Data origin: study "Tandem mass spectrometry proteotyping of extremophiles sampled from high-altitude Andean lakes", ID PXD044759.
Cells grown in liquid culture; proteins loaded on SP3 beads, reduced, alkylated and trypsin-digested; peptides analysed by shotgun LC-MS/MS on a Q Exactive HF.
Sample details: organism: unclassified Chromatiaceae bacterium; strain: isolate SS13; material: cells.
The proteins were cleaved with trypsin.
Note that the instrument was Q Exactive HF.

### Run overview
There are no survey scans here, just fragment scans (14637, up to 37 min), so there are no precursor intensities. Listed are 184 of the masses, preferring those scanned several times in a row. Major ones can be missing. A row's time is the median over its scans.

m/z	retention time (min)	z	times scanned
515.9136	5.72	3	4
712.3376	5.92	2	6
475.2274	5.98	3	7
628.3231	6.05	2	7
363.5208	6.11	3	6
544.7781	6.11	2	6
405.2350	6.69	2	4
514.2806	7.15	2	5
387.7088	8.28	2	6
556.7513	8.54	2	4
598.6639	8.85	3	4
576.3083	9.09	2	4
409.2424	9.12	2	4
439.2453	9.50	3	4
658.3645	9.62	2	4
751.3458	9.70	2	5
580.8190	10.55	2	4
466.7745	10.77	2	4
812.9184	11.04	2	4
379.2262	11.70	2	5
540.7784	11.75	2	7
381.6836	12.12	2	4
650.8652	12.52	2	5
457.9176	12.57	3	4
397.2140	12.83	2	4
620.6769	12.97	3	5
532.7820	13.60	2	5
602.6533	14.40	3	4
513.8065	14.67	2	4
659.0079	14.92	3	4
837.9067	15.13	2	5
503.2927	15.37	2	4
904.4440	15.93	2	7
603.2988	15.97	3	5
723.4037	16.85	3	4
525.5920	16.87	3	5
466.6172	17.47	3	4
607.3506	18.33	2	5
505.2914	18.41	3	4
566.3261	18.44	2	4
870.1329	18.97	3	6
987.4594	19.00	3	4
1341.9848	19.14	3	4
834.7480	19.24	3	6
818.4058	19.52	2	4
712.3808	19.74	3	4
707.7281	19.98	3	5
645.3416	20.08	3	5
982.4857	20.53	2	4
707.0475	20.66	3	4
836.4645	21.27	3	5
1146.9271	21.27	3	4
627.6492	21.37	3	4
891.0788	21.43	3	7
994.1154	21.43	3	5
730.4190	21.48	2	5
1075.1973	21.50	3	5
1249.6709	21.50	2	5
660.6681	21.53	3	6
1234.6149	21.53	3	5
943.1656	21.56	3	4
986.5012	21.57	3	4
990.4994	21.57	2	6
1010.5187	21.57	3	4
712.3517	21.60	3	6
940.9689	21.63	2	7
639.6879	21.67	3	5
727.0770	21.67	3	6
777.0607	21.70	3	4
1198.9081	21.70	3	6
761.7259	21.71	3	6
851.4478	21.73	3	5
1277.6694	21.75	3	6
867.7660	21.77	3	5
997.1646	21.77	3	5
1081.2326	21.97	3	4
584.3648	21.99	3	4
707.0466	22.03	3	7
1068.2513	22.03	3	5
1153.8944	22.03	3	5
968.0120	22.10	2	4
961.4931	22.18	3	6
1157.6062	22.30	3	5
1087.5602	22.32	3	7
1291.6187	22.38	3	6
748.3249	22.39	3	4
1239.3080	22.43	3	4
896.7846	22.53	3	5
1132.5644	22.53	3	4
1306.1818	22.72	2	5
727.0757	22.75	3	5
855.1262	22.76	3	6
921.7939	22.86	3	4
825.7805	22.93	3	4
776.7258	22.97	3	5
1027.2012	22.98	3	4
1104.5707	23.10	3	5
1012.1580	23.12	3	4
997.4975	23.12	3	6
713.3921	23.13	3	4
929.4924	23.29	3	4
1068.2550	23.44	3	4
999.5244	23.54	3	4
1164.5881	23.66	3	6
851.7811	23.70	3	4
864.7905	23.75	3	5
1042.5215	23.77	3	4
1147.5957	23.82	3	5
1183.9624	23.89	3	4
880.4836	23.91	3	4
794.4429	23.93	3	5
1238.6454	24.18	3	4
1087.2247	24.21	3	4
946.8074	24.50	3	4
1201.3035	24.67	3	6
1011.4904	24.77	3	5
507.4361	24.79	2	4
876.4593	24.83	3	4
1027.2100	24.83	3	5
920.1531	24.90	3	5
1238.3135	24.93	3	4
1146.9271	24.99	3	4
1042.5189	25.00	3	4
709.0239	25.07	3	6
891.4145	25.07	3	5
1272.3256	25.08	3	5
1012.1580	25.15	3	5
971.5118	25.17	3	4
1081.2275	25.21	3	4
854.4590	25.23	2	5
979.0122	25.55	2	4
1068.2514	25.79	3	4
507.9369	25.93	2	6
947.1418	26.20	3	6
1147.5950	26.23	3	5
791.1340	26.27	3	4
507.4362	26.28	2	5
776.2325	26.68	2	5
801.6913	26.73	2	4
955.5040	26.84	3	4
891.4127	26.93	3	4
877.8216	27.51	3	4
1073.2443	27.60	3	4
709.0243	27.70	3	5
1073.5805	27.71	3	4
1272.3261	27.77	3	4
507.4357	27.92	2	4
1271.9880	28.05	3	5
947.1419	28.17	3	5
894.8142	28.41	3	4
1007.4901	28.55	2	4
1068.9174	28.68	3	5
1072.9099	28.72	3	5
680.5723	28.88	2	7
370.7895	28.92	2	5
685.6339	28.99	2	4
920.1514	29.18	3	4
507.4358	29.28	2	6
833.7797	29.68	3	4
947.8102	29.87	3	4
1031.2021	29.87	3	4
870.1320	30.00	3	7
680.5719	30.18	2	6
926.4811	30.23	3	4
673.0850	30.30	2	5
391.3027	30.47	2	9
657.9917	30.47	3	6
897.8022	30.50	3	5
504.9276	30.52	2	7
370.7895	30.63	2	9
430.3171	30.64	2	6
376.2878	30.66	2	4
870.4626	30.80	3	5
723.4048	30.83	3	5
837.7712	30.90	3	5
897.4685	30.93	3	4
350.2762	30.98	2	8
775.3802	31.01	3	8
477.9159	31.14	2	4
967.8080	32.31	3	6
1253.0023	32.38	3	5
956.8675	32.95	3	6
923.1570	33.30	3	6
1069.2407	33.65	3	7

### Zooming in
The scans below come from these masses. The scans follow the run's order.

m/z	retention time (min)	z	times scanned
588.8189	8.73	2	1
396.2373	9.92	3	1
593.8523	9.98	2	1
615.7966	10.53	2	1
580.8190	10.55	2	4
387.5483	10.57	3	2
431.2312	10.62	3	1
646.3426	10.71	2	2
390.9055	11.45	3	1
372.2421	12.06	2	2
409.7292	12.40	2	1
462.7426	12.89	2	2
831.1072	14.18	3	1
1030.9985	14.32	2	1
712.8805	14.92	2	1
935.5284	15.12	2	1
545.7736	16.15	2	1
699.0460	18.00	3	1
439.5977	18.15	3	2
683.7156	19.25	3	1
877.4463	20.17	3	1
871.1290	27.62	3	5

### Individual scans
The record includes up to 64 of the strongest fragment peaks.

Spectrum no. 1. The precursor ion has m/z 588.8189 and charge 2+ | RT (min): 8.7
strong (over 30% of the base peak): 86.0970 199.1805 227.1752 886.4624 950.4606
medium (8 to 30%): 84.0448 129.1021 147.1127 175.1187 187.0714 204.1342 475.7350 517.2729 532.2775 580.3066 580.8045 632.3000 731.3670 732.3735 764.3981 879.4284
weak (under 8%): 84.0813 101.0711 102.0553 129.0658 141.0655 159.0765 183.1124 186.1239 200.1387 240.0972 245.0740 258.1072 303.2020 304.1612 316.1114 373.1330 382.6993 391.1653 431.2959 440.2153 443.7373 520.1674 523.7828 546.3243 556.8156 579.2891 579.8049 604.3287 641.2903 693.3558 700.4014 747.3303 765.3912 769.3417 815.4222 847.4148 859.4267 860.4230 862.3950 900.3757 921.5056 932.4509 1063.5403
Labelled peaks:
* 84.0813 = K-17 immonium
* 86.0970 = L/I immonium
* 129.1021 = y1-18
* 147.1127 = y1
* 159.0765 = int. AD-28
* 186.1239 = y2-18
* 187.0714 = int. AD
* 199.1805 = a2
* 204.1342 = y2
* 227.1752 = b2
* 258.1072 = int. ADA
* 303.2020 = y3
* 382.6993 = y7(2+)
* 391.1653 = int. M[Oxidation]DK
* 431.2959 = y4
* 440.2153 = y8(2+)
* 443.7373 = y9-64(2+)
* 475.7350 = y9(2+)
* 532.2775 = y10(2+)
* 546.3243 = y5
* 556.8156 = parent-64(2+)
* 579.8049 = parent-18(2+)
* 580.3066 = parent-17(2+)
* 580.8045 = parent-17(2+) isotope
* 693.3558 = y6
* 700.4014 = y7-64
* 764.3981 = y7
* 815.4222 = y8-64
* 862.3950 = y8-17
* 879.4284 = y8
* 886.4624 = y9-64
* 932.4509 = y9-18
* 950.4606 = y9
* 1063.5403 = y10
Sequences that fit:
- IIADAM[Oxidation]DKVGK (99%)

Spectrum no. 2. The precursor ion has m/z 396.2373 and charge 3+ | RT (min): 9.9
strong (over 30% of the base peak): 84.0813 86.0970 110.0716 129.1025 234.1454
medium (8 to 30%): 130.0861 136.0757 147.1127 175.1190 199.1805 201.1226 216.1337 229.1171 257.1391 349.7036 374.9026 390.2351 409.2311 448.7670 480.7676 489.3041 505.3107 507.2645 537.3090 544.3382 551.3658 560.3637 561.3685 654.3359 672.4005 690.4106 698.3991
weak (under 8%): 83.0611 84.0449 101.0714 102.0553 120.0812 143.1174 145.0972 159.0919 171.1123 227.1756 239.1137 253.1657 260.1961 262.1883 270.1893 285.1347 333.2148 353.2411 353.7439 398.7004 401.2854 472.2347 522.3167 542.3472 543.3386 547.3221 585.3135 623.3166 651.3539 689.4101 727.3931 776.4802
Labelled peaks:
* 84.0813 = K-17 immonium
* 86.0970 = L/I immonium
* 129.1025 = y1-18
* 130.0861 = y1-17
* 147.1127 = y1
* 199.1805 = a2
* 216.1337 = y2-18
* 227.1756 = b2
* 234.1454 = y2
* 333.2148 = y3
* 349.7036 = b6(2+)
* 374.9026 = parent-64(3+)
* 390.2351 = y4
* 448.7670 = y9-64(2+)
* 472.2347 = int. RPAM[Oxidation]
* 480.7676 = y9(2+)
* 489.3041 = y5
* 505.3107 = y10-64(2+)
* 537.3090 = y10(2+)
* 551.3658 = b5
* 698.3991 = b6
Sequences that fit:
- LLRPAM[Oxidation]VGVSK (99%)

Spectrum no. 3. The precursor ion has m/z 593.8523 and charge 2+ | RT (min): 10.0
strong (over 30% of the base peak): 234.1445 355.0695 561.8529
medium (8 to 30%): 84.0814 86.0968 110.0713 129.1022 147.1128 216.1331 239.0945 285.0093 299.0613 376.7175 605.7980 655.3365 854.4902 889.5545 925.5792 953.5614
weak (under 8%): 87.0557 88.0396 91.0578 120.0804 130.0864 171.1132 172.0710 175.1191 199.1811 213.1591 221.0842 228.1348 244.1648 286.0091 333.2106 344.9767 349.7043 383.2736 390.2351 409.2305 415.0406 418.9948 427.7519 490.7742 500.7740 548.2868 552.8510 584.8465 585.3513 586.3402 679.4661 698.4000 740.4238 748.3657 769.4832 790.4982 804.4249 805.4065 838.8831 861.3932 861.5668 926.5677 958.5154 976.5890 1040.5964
The same neutral mass as scan 2, in a different charge state and at about the same time. Recurring here: scan 2's b6, b6(2+), y1, y2, y3 and y4.
Labelled peaks:
* 84.0814 = K-17 immonium
* 86.0968 = L/I immonium
* 129.1022 = y1-18
* 130.0864 = y1-17
* 147.1128 = y1
* 199.1811 = a2
* 216.1331 = y2-18
* 234.1445 = y2
* 333.2106 = y3
* 349.7043 = b6(2+)
* 383.2736 = b3
* 390.2351 = y4
* 427.7519 = b8(2+)
* 561.8529 = parent-64(2+)
* 584.8465 = parent-18(2+)
* 585.3513 = parent-18(2+) isotope
* 698.4000 = b6
* 790.4982 = b8-64
* 804.4249 = y8
* 854.4902 = b8
* 953.5614 = b9
* 976.5890 = b10-64
* 1040.5964 = b10
Sequences that fit:
- LLRPAM[Oxidation]VGVSK (99%)

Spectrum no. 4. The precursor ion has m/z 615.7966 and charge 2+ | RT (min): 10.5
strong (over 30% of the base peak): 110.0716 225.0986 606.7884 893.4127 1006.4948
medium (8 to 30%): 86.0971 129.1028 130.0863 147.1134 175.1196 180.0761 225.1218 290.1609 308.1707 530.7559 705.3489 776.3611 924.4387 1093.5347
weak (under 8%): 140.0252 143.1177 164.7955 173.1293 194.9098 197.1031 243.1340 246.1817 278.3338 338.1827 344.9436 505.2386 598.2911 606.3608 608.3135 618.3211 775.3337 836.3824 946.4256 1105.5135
Labelled peaks:
* 86.0971 = L/I immonium
* 110.0716 = H immonium
* 175.1196 = y1
* 197.1031 = a2
* 225.0986 = b2
* 338.1827 = b3
* 505.2386 = y5
* 606.7884 = parent-18(2+)
* 618.3211 = y6
* 705.3489 = y7
* 836.3824 = y8
* 893.4127 = y9
* 1006.4948 = y10
* 1093.5347 = y11
Sequences that fit:
- HSLGMSLSGGER (95%)

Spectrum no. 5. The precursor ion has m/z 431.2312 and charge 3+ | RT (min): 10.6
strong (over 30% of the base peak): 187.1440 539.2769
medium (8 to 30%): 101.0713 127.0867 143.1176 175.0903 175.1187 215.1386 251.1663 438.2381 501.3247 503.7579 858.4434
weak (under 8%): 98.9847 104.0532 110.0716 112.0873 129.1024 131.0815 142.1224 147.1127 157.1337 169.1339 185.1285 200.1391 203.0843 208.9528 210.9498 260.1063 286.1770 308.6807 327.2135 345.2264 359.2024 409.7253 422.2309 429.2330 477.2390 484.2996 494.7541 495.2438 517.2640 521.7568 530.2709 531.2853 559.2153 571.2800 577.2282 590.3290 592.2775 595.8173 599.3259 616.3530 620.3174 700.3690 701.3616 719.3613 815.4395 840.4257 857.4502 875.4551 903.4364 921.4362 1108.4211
Labelled peaks:
* 104.0532 = M immonium
* 112.0873 = R-17 immonium
* 157.1337 = int. IA-28
* 175.0903 = int. AM-28
* 175.1187 = y1
* 185.1285 = int. IA
* 187.1440 = a2
* 203.0843 = int. AM
* 215.1386 = b2
* 251.1663 = y4(2+)
* 260.1063 = int. AMG
* 286.1770 = b3
* 308.6807 = y5(2+)
* 327.2135 = int. GLR
* 359.2024 = y6(2+)
* 409.7253 = y7(2+)
* 429.2330 = y8-18(2+)
* 438.2381 = y8(2+)
* 484.2996 = y4-17
* 494.7541 = y9-18(2+)
* 495.2438 = y9-17(2+)
* 501.3247 = y4
* 503.7579 = y9(2+)
* 530.2709 = y10-18(2+)
* 539.2769 = y10(2+)
* 595.8173 = y11(2+)
* 599.3259 = y5-17
* 616.3530 = y5
* 700.3690 = y6-17
* 857.4502 = y8-18
* 858.4434 = y8-17
Sequences that fit:
- TIAMGTTDGLRR (99%)

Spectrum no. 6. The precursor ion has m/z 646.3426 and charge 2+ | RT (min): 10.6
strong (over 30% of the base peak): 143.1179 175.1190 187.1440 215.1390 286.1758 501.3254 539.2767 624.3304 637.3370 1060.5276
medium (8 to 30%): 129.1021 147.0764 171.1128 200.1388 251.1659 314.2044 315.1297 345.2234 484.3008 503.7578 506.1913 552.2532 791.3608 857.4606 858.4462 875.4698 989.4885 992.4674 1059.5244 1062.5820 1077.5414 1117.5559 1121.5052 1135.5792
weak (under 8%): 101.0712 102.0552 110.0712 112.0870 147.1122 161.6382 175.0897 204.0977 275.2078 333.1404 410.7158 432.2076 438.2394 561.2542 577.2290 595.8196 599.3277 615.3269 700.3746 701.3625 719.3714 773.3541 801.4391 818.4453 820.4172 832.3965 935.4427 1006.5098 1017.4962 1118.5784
Same neutral mass as scan 5, in a different charge state and at about the same time. Recurring here: that scan's b2, b3, y1, y4, y8(2+), y9(2+), y10(2+) and y11(2+).
Labelled peaks:
* 112.0870 = R-17 immonium
* 143.1179 = int. GL-28
* 171.1128 = int. GL
* 175.1190 = y1
* 187.1440 = a2
* 215.1390 = b2
* 286.1758 = b3
* 438.2394 = y8(2+)
* 484.3008 = y4-17
* 501.3254 = y4
* 503.7578 = y9(2+)
* 539.2767 = y10(2+)
* 595.8196 = y11(2+)
* 599.3277 = y5-17
* 637.3370 = parent-18(2+)
* 700.3746 = y6-17
* 773.3541 = b8-18
* 791.3608 = b8
* 818.4453 = y7
* 857.4606 = y8-18
* 858.4462 = y8-17
* 875.4698 = y8
* 989.4885 = y9-17
* 1006.5098 = y9
* 1060.5276 = y10-17
* 1077.5414 = y10
Sequences that fit:
- TIAMGTTDGLRR (99%)

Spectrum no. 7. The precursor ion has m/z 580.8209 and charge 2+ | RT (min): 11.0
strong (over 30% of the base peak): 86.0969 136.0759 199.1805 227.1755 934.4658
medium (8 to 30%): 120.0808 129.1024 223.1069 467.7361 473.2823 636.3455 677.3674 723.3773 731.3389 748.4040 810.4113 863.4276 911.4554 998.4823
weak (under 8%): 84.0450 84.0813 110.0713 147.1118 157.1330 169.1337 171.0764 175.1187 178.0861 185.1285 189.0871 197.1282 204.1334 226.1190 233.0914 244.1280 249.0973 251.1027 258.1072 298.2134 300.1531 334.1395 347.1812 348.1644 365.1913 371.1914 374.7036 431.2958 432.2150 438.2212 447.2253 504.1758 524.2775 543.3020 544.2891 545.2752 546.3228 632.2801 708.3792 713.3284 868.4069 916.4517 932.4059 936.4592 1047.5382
Compared with scan 1, this peptide measures about 16.00 Da lighter. The peaks in common include scan 1's b2, y1, y2, y4 and y5. Shifted by that mass, divided by the ion's charge: that scan's y6 to 677.3674, y7 to 748.4040, y7(2+) to 374.7036, y8 to 863.4276, y8(2+) to 432.2150.
Labelled peaks:
* 84.0813 = K-17 immonium
* 86.0969 = L/I immonium
* 129.1024 = y1-18
* 147.1118 = y1
* 157.1330 = int. IA-28
* 185.1285 = int. IA
* 199.1805 = a2
* 204.1334 = y2
* 227.1755 = b2
* 244.1280 = int. DK
* 258.1072 = int. ADA
* 298.2134 = b3
* 300.1531 = int. IAD
* 371.1914 = int. IADA
* 374.7036 = y7(2+)
* 431.2958 = y4
* 432.2150 = y8(2+)
* 467.7361 = y9(2+)
* 524.2775 = y10(2+)
* 546.3228 = y5
* 677.3674 = y6
* 748.4040 = y7
* 863.4276 = y8
* 916.4517 = y9-18
* 934.4658 = y9
* 1047.5382 = y10
Sequences that fit:
- IIADAMDKVGK (99%)

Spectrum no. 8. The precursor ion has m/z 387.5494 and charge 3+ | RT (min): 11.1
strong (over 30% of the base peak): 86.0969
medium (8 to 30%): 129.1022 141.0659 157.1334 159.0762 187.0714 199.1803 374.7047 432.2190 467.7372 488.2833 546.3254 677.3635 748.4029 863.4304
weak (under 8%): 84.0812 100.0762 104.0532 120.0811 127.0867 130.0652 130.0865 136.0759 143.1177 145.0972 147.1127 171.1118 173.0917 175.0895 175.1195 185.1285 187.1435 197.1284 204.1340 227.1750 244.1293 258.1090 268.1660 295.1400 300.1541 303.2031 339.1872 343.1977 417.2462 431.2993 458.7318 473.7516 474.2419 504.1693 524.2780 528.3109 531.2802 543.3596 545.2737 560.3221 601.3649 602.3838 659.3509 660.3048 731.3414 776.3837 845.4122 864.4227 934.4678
Same neutral mass as scan 7, in a different charge state and at about the same time. Recurring here: that scan's y6, y7, y7(2+), y8, y8(2+), y9, y9(2+) and y10(2+).
Labelled peaks:
* 84.0812 = K-17 immonium
* 86.0969 = L/I immonium
* 104.0532 = M immonium
* 129.1022 = y1-18
* 130.0865 = y1-17
* 147.1127 = y1
* 157.1334 = int. IA-28
* 159.0762 = int. AD-28
* 185.1285 = int. IA
* 187.0714 = int. AD
* 199.1803 = a2
* 204.1340 = y2
* 227.1750 = b2
* 244.1293 = int. DK
* 258.1090 = int. ADA
* 300.1541 = int. IAD
* 303.2031 = y3
* 339.1872 = y6(2+)
* 343.1977 = int. DKV
* 374.7047 = y7(2+)
* 431.2993 = y4
* 432.2190 = y8(2+)
* 458.7318 = y9-18(2+)
* 467.7372 = y9(2+)
* 474.2419 = int. MDKV
* 524.2780 = y10(2+)
* 528.3109 = y5-18
* 546.3254 = y5
* 659.3509 = y6-18
* 677.3635 = y6
* 748.4029 = y7
* 845.4122 = y8-18
* 863.4304 = y8
* 934.4678 = y9
Sequences that fit:
- IIADAMDKVGK (99%)

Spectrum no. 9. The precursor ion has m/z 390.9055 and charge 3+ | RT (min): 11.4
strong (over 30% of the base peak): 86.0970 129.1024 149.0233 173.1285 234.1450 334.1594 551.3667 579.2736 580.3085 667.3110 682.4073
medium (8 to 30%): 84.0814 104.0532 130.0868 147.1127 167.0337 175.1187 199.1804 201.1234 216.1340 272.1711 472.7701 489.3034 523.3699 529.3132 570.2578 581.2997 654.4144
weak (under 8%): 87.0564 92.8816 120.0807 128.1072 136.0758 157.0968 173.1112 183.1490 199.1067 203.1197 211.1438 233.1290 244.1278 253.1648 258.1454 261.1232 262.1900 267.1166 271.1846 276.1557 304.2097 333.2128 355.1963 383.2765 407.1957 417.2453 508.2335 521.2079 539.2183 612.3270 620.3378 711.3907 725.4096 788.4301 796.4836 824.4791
Compared with scan 3, the neutral mass is about 16.00 Da lighter. Shared peaks include scan 3's b3, y1, y2 and y3. Moved by the same mass: that scan's b6 to 682.4073, y8 to 788.4301.
Labelled peaks:
* 84.0814 = K-17 immonium
* 86.0970 = L/I immonium
* 104.0532 = M immonium
* 129.1024 = y1-18
* 130.0868 = y1-17
* 147.1127 = y1
* 199.1804 = a2
* 216.1340 = y2-18
* 234.1450 = y2
* 244.1278 = int. GVS
* 333.2128 = y3
* 383.2765 = b3
* 472.7701 = y9(2+)
* 489.3034 = y5
* 523.3699 = a5
* 529.3132 = y10(2+)
* 551.3667 = b5
* 620.3378 = y6
* 654.4144 = a6
* 682.4073 = b6
* 788.4301 = y8
Sequences that fit:
- LLRPAMVGVSK (99%)

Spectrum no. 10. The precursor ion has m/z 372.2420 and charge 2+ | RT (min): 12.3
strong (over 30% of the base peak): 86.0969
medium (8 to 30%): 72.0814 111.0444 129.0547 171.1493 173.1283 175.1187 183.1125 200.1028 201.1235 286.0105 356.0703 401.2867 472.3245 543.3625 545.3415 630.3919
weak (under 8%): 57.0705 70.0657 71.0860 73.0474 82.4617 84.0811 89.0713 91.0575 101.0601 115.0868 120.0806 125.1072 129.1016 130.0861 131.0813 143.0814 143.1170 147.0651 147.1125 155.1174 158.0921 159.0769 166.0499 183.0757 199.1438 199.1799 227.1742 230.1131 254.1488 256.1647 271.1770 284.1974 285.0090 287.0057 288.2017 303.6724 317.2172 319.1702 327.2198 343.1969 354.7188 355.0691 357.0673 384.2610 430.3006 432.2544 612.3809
Labelled peaks:
* 86.0969 = L/I immonium
* 115.0868 = int. AA-28
* 131.0813 = int. SA-28
* 143.0814 = int. AA
* 158.0921 = y1-17
* 159.0769 = int. SA
* 173.1283 = a2
* 175.1187 = y1
* 183.1125 = b2-18
* 199.1799 = int. LI-28
* 201.1235 = b2
* 227.1742 = int. LI
* 230.1131 = int. SAA
* 254.1488 = b3-18
* 256.1647 = int. AAL
* 271.1770 = y2-17
* 288.2017 = y2
* 343.1969 = b4
* 384.2610 = y3-17
* 401.2867 = y3
* 472.3245 = y4
* 543.3625 = y5
* 612.3809 = y6-18
* 630.3919 = y6
Sequences that fit:
- LSAALIR (98%)

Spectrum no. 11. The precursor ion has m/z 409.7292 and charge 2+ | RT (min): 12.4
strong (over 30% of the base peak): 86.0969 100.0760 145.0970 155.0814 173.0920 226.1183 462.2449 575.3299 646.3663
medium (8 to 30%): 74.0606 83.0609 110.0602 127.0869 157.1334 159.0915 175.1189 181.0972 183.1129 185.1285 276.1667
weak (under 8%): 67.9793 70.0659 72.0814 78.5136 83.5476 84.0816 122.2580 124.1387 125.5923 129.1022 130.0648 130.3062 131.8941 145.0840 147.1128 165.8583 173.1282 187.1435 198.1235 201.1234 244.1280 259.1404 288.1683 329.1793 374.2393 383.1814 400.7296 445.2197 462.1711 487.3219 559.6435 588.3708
Labelled peaks:
* 74.0606 = T immonium
* 86.0969 = L/I immonium
* 145.0970 = a2
* 155.0814 = b2-18
* 157.1334 = int. AL-28
* 159.0915 = W immonium
* 173.0920 = b2
* 175.1189 = y1
* 185.1285 = int. AL
* 226.1183 = b3-18
* 244.1280 = b3
* 259.1404 = y2-17
* 276.1667 = y2
* 288.1683 = y4(2+)
* 445.2197 = y3-17
* 462.2449 = y3
* 575.3299 = y4
* 646.3663 = y5
Sequences that fit:
- ATALWTR (98%)

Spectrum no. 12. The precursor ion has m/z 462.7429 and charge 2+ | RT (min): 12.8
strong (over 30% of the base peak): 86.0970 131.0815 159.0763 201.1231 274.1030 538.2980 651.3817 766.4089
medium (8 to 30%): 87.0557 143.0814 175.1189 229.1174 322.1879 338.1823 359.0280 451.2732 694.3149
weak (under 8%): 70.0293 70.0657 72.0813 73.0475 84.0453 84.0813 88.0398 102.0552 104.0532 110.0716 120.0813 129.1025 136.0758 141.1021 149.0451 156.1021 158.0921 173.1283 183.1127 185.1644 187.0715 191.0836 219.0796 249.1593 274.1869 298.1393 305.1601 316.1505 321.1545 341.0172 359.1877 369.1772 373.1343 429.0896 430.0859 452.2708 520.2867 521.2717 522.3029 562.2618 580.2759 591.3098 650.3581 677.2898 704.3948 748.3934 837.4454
Labelled peaks:
* 86.0970 = L/I immonium
* 88.0398 = D immonium
* 131.0815 = a2
* 136.0758 = Y immonium
* 158.0921 = y1-17
* 159.0763 = b2
* 173.1283 = int. LS-28
* 175.1189 = y1
* 183.1127 = int. LS-18
* 187.0715 = int. AD
* 201.1231 = int. LS
* 229.1174 = int. DL
* 274.1030 = b3
* 298.1393 = int. DLS-18
* 316.1505 = int. DLS
* 321.1545 = y2-17
* 338.1823 = y2
* 369.1772 = b4-18
* 520.2867 = y4-18
* 521.2717 = y4-17
* 538.2980 = y4
* 651.3817 = y5
* 748.3934 = y6-18
* 766.4089 = y6
* 837.4454 = y7
Sequences that fit:
- SADLSLYR (99%)

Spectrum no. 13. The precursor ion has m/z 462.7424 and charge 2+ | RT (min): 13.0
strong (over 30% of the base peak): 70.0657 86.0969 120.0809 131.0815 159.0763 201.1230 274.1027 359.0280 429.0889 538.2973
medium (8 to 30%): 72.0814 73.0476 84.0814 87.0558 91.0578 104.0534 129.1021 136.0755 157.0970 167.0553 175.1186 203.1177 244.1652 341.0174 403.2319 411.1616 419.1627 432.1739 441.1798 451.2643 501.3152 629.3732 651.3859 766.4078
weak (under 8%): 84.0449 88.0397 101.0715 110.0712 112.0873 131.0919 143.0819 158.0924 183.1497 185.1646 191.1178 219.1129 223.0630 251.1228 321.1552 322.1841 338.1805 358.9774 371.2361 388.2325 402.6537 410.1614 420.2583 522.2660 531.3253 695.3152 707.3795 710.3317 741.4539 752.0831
Same precursor as scan 12 and at about the same time. The peaks in common include that scan's b2, b3, y1, y2, y4, y5 and y6.
Labelled peaks:
* 86.0969 = L/I immonium
* 88.0397 = D immonium
* 112.0873 = R-17 immonium
* 131.0815 = a2
* 136.0755 = Y immonium
* 158.0924 = y1-17
* 159.0763 = b2
* 175.1186 = y1
* 201.1230 = int. LS
* 274.1027 = b3
* 321.1552 = y2-17
* 338.1805 = y2
* 451.2643 = y3
* 538.2973 = y4
* 651.3859 = y5
* 766.4078 = y6
Sequences that fit:
- SADLSLYR (99%)

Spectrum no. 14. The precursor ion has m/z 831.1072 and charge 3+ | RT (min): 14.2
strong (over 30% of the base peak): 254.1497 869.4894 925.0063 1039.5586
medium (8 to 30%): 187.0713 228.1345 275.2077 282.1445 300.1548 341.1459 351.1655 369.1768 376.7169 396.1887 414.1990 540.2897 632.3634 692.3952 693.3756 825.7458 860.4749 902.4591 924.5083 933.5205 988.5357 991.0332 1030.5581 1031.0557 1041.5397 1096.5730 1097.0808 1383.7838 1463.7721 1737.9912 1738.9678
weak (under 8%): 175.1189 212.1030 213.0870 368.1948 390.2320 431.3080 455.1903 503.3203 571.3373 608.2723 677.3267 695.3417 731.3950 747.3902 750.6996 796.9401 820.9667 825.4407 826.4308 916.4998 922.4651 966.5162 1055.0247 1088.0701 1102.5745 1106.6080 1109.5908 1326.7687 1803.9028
Labelled peaks:
* 187.0713 = b2
* 212.1030 = int. NP
* 213.0870 = int. PD
* 228.1345 = int. IN
* 254.1497 = int. VGP
* 275.2077 = y2
* 282.1445 = b3-18
* 300.1548 = b3
* 341.1459 = int. PDQ
* 390.2320 = y3
* 396.1887 = b4-18
* 414.1990 = b4
* 455.1903 = int. NPDQ
* 503.3203 = y4
* 608.2723 = b6-18
* 632.3634 = y5
* 692.3952 = y12(2+)
* 731.3950 = y20(3+)
* 747.3902 = y6
* 820.9667 = y15(2+)
* 825.4407 = parent-17(3+)
* 860.4749 = y7
* 869.4894 = y16(2+)
* 924.5083 = y17-18(2+)
* 925.0063 = y17-17(2+)
* 933.5205 = y17(2+)
* 988.5357 = y8
* 991.0332 = y18(2+)
* 1030.5581 = y19-18(2+)
* 1031.0557 = y19-17(2+)
* 1039.5586 = y19(2+)
* 1088.0701 = y20-17(2+)
* 1096.5730 = y20(2+)
* 1097.0808 = y20(2+) isotope
* 1326.7687 = y11
* 1383.7838 = y12
* 1737.9912 = y16
Sequences that fit:
- EGINPDQPGTVGPIKQLDELN[Deamidated]KK (99%)

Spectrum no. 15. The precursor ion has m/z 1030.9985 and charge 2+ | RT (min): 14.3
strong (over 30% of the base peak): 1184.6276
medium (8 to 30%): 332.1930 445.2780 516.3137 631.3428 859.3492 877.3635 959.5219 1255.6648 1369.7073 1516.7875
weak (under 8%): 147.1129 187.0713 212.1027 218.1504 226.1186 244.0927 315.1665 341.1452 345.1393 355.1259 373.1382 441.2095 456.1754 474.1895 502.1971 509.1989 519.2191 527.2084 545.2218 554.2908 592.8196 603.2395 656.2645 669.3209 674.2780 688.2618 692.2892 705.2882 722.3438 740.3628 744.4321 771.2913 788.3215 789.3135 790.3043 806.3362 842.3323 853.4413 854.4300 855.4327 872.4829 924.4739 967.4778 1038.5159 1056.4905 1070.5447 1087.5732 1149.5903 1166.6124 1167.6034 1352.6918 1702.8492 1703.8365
Labelled peaks:
* 187.0713 = int. GE
* 212.1027 = b3-18
* 244.0927 = int. GEG
* 341.1452 = b4-18
* 373.1382 = int. GEGE
* 527.2084 = b6-18
* 545.2218 = b6
* 592.8196 = y11(2+)
* 674.2780 = b7-18
* 692.2892 = b7
* 788.3215 = b8-18
* 789.3135 = b8-17
* 806.3362 = b8
* 859.3492 = b9-18
* 877.3635 = b9
* 1070.5447 = y10-17
* 1087.5732 = y10
* 1166.6124 = y11-18
* 1167.6034 = y11-17
* 1184.6276 = y11
* 1255.6648 = y12
* 1352.6918 = y13-17
* 1369.7073 = y13
* 1516.7875 = y14
* 1702.8492 = y16
Sequences that fit:
- ATGEGEFNAPEEQLKAIEAG (90%)

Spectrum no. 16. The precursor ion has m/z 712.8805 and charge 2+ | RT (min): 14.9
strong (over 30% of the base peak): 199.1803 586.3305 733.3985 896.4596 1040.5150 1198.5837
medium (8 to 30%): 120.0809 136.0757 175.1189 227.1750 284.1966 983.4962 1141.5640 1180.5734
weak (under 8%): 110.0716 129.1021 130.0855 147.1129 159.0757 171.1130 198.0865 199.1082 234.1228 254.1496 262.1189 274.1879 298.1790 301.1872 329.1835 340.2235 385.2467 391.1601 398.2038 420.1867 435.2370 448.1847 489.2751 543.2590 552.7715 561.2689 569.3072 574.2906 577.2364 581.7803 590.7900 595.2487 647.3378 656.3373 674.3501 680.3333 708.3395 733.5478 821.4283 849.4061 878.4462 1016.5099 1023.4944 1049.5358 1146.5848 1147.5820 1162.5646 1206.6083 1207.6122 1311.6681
Labelled peaks:
* 120.0809 = F immonium
* 136.0757 = Y immonium
* 159.0757 = int. GT
* 171.1130 = int. IG
* 175.1189 = y1
* 199.1803 = a2
* 227.1750 = b2
* 274.1879 = y2
* 284.1966 = b3
* 329.1835 = int. IGTG
* 385.2467 = b4
* 489.2751 = y4
* 569.3072 = y5-17
* 586.3305 = y5
* 590.7900 = y11-18(2+)
* 647.3378 = y12-18(2+)
* 656.3373 = y12(2+)
* 674.3501 = b7-18
* 733.3985 = y6
* 878.4462 = y7-18
* 896.4596 = y7
* 983.4962 = y8
* 1040.5150 = y9
* 1141.5640 = y10
* 1180.5734 = y11-18
* 1198.5837 = y11
* 1311.6681 = y12
Sequences that fit:
- IIGTGSYFPSQVR (99%)

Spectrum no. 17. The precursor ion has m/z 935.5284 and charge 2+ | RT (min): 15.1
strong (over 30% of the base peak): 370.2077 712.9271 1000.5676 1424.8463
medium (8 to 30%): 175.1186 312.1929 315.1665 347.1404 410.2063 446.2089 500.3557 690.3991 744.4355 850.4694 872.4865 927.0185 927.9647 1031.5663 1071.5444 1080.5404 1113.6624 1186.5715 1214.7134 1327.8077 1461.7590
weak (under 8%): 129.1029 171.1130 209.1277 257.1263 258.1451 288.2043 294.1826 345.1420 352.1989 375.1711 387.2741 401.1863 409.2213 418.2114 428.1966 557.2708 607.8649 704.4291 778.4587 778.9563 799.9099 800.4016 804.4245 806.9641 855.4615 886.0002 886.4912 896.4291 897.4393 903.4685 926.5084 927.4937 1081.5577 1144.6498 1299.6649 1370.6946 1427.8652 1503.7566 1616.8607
Labelled peaks:
* 171.1130 = b2
* 175.1186 = y1
* 258.1451 = b3
* 288.2043 = y2
* 294.1826 = int. PLT-18
* 312.1929 = int. PLT
* 315.1665 = b4
* 347.1404 = int. ASGM
* 387.2741 = y3
* 418.2114 = a5
* 428.1966 = b5-18
* 446.2089 = b5
* 500.3557 = y4
* 607.8649 = y10(2+)
* 712.9271 = y12(2+)
* 744.4355 = y6
* 778.4587 = y13(2+)
* 778.9563 = y13(2+) isotope
* 806.9641 = y14(2+)
* 850.4694 = y15(2+)
* 855.4615 = y7-17
* 872.4865 = y7
* 886.0002 = y16(2+)
* 926.5084 = parent-18(2+)
* 927.0185 = parent-17(2+)
* 1000.5676 = y8
* 1113.6624 = y9
* 1214.7134 = y10
* 1327.8077 = y11
* 1370.6946 = b13
* 1424.8463 = y12
Sequences that fit:
- VASGMPLTLKQEDIVIR (99%)

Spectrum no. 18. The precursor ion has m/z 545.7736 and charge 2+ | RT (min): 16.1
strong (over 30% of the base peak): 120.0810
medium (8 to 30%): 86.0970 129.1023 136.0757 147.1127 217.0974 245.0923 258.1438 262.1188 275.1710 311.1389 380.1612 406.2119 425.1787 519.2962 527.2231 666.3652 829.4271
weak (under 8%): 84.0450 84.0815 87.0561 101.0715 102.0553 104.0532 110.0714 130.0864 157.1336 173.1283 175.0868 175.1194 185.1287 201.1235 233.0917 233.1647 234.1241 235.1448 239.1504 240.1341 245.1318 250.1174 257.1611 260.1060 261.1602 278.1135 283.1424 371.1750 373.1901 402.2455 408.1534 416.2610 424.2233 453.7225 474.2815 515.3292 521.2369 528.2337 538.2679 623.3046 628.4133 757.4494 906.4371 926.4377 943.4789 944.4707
Labelled peaks:
* 84.0450 = Q-17 immonium
* 84.0815 = K-17 immonium
* 86.0970 = L/I immonium
* 87.0561 = N immonium
* 101.0715 = Q immonium
* 104.0532 = M immonium
* 120.0810 = F immonium
* 129.1023 = y1-18
* 130.0864 = y1-17
* 136.0757 = Y immonium
* 147.1127 = y1
* 233.1647 = int. FI-28
* 234.1241 = a2
* 245.0923 = b2-17
* 245.1318 = int. IM
* 250.1174 = int. NY-28
* 257.1611 = y2-18
* 258.1438 = y2-17
* 260.1060 = int. MQ
* 261.1602 = int. FI
* 262.1188 = b2
* 275.1710 = y2
* 278.1135 = int. NY
* 283.1424 = int. YF-28
* 311.1389 = int. YF
* 373.1901 = int. IMQ
* 406.2119 = y3
* 408.1534 = b3-17
* 424.2233 = int. YFI
* 425.1787 = b3
* 519.2962 = y4
* 538.2679 = int. NYFI
* 666.3652 = y5
* 829.4271 = y6
* 943.4789 = y7
Sequences that fit:
- FNYFIMQK (99%)

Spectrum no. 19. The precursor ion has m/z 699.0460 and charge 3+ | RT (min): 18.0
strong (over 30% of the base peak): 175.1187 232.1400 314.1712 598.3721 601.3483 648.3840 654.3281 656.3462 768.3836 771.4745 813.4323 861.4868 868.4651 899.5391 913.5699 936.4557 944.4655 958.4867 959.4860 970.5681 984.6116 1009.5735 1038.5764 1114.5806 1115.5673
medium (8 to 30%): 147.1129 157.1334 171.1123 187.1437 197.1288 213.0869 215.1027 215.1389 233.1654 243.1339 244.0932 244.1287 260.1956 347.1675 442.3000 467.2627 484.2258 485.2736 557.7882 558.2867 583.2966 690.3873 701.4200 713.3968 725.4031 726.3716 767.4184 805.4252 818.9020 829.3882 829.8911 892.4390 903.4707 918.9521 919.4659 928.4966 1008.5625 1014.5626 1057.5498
Labelled peaks:
* 175.1187 = y1
* 232.1400 = y2
* 347.1675 = y3
* 484.2258 = y4
* 557.7882 = b10(2+)
* 558.2867 = b10(2+) isotope
* 583.2966 = y5
* 601.3483 = b5
* 654.3281 = y6
* 656.3462 = b12-17(2+)
* 767.4184 = y7
* 813.4323 = b7
* 868.4651 = y8
* 944.4655 = b8
* 1038.5764 = y10
* 1057.5498 = b9
* 1114.5806 = b10
Sequences that fit:
- RSMIIPDMIGLTIAVHN[Deamidated]GR (99%)

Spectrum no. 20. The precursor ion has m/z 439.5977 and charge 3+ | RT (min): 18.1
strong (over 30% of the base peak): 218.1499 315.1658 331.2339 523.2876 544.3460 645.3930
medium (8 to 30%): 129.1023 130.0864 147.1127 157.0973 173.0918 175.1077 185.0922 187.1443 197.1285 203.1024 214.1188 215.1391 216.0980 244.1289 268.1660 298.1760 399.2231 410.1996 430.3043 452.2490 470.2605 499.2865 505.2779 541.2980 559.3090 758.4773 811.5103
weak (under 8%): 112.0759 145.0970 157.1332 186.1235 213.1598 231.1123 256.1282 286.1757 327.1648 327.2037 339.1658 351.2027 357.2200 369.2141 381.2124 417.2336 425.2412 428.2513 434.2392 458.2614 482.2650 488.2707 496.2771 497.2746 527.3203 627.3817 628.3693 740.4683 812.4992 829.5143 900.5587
Labelled peaks:
* 129.1023 = y1-18
* 130.0864 = y1-17
* 145.0970 = int. TA-28
* 147.1127 = y1
* 173.0918 = int. TA
* 175.1077 = a2
* 185.0922 = b2-18
* 186.1235 = int. NV-28
* 187.1443 = int. TL-28
* 197.1285 = int. TL-18
* 203.1024 = b2
* 213.1598 = int. VL
* 214.1188 = int. NV
* 215.1391 = int. TL
* 216.0980 = int. TN
* 218.1499 = y2
* 244.1289 = int. TAA
* 268.1660 = int. LTA-18
* 286.1757 = int. LTA
* 298.1760 = b3-18
* 315.1658 = int. TNV
* 327.2037 = int. NVL
* 331.2339 = y3
* 399.2231 = b4-18
* 417.2336 = b4
* 428.2513 = int. ITNV
* 430.3043 = y4
* 470.2605 = b5-18
* 488.2707 = b5
* 527.3203 = y5-17
* 541.2980 = b6-18
* 544.3460 = y5
* 559.3090 = b6
* 627.3817 = y6-18
* 628.3693 = y6-17
* 645.3930 = y6
* 740.4683 = y7-18
* 758.4773 = y7
* 811.5103 = y8-18
* 829.5143 = y8
* 900.5587 = y9
Sequences that fit:
- TTLTAAITNVLAK (99%)

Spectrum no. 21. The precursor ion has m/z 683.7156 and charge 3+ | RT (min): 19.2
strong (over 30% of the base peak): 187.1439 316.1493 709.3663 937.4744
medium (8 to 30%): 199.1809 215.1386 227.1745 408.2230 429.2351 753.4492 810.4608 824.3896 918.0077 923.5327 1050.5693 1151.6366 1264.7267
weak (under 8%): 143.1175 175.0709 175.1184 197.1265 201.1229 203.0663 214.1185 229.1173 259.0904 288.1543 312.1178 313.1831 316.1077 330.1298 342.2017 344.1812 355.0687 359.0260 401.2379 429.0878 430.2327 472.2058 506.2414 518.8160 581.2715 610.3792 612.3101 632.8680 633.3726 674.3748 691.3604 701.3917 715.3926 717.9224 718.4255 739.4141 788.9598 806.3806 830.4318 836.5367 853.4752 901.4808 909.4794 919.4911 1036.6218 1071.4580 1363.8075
Labelled peaks:
* 175.1184 = y1
* 187.1439 = a2
* 197.1265 = b2-18
* 214.1185 = int. AAA
* 215.1386 = b2
* 312.1178 = int. EEA-18
* 330.1298 = int. EEA
* 342.2017 = int. IDL
* 344.1812 = b3
* 518.8160 = y9(2+)
* 610.3792 = y5
* 632.8680 = y11(2+)
* 633.3726 = y11(2+) isotope
* 717.9224 = y13(2+)
* 718.4255 = y13(2+) isotope
* 739.4141 = y6
* 753.4492 = y14(2+)
* 788.9598 = y15(2+)
* 810.4608 = y7
* 853.4752 = y16(2+)
* 909.4794 = y17-17(2+)
* 918.0077 = y17(2+)
* 923.5327 = y8
* 1036.6218 = y9
* 1151.6366 = y10
* 1264.7267 = y11
* 1363.8075 = y12
Sequences that fit:
- TLEEAAAVIDLLAEHGLKR (50%)
- TLEEAAAVIDILAEHGLKR (50%)

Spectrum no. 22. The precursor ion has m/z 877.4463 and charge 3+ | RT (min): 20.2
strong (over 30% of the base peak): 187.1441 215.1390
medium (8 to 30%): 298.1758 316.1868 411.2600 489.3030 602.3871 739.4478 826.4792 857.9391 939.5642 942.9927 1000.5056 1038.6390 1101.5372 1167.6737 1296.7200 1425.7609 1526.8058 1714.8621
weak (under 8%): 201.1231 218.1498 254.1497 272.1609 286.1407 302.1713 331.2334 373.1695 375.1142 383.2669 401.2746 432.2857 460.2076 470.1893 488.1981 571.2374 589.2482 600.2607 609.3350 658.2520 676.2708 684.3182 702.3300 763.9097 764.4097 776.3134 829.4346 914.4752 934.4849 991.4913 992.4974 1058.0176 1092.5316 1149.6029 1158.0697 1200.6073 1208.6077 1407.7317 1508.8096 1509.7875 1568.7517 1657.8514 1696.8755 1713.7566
Labelled peaks:
* 187.1441 = a2
* 201.1231 = y2-17
* 215.1390 = b2
* 218.1498 = y2
* 254.1497 = int. LGT-18
* 272.1609 = int. LGT
* 298.1758 = b3-18
* 302.1713 = int. TIS
* 316.1868 = b3
* 331.2334 = y3
* 411.2600 = b4-18
* 432.2857 = y4
* 489.3030 = y5
* 602.3871 = y6
* 739.4478 = y7
* 826.4792 = y8
* 934.4849 = y18-18(2+)
* 939.5642 = y9
* 1000.5056 = y19(2+)
* 1038.6390 = y10
* 1058.0176 = y20(2+)
* 1092.5316 = y21-18(2+)
* 1101.5372 = y21(2+)
* 1158.0697 = y22(2+)
* 1167.6737 = y11
* 1208.6077 = y23(2+)
Sequences that fit:
- TLTISDNGIGM[Oxidation]TQDEVISHLGTIAK (50%)
- TITISDNGIGM[Oxidation]TQDEVISHLGTIAK (50%)

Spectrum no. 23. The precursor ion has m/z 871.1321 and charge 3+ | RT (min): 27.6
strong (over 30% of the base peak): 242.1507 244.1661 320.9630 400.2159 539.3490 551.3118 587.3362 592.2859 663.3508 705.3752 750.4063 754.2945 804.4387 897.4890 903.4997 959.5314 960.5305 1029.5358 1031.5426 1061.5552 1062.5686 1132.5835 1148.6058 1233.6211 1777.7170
Labelled peaks: none
Sequences that fit: no reliable match

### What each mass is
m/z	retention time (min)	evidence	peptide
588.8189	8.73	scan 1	IIADAM[Oxidation]DKVGK
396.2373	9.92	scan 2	LLRPAM[Oxidation]VGVSK
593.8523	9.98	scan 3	LLRPAM[Oxidation]VGVSK
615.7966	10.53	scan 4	HSLGMSLSGGER
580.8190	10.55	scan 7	IIADAMDKVGK
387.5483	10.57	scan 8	IIADAMDKVGK
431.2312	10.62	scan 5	TIAMGTTDGLRR
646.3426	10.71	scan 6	TIAMGTTDGLRR
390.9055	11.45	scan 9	LLRPAMVGVSK
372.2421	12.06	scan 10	LSAALIR
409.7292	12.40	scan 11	ATALWTR
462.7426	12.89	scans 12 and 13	SADLSLYR
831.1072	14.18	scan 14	EGINPDQPGTVGPIKQLDELN[Deamidated]KK
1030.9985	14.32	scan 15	ATGEGEFNAPEEQLKAIEAG
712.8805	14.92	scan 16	IIGTGSYFPSQVR
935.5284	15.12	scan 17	VASGMPLTLKQEDIVIR
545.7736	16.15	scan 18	FNYFIMQK
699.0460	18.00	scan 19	RSMIIPDMIGLTIAVHN[Deamidated]GR
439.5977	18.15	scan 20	TTLTAAITNVLAK
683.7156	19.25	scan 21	TLEEAAAVIDLLAEHGLKR (I or L uncertain)
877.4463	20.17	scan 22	TLTISDNGIGM[Oxidation]TQDEVISHLGTIAK (I or L uncertain)
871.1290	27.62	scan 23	unassigned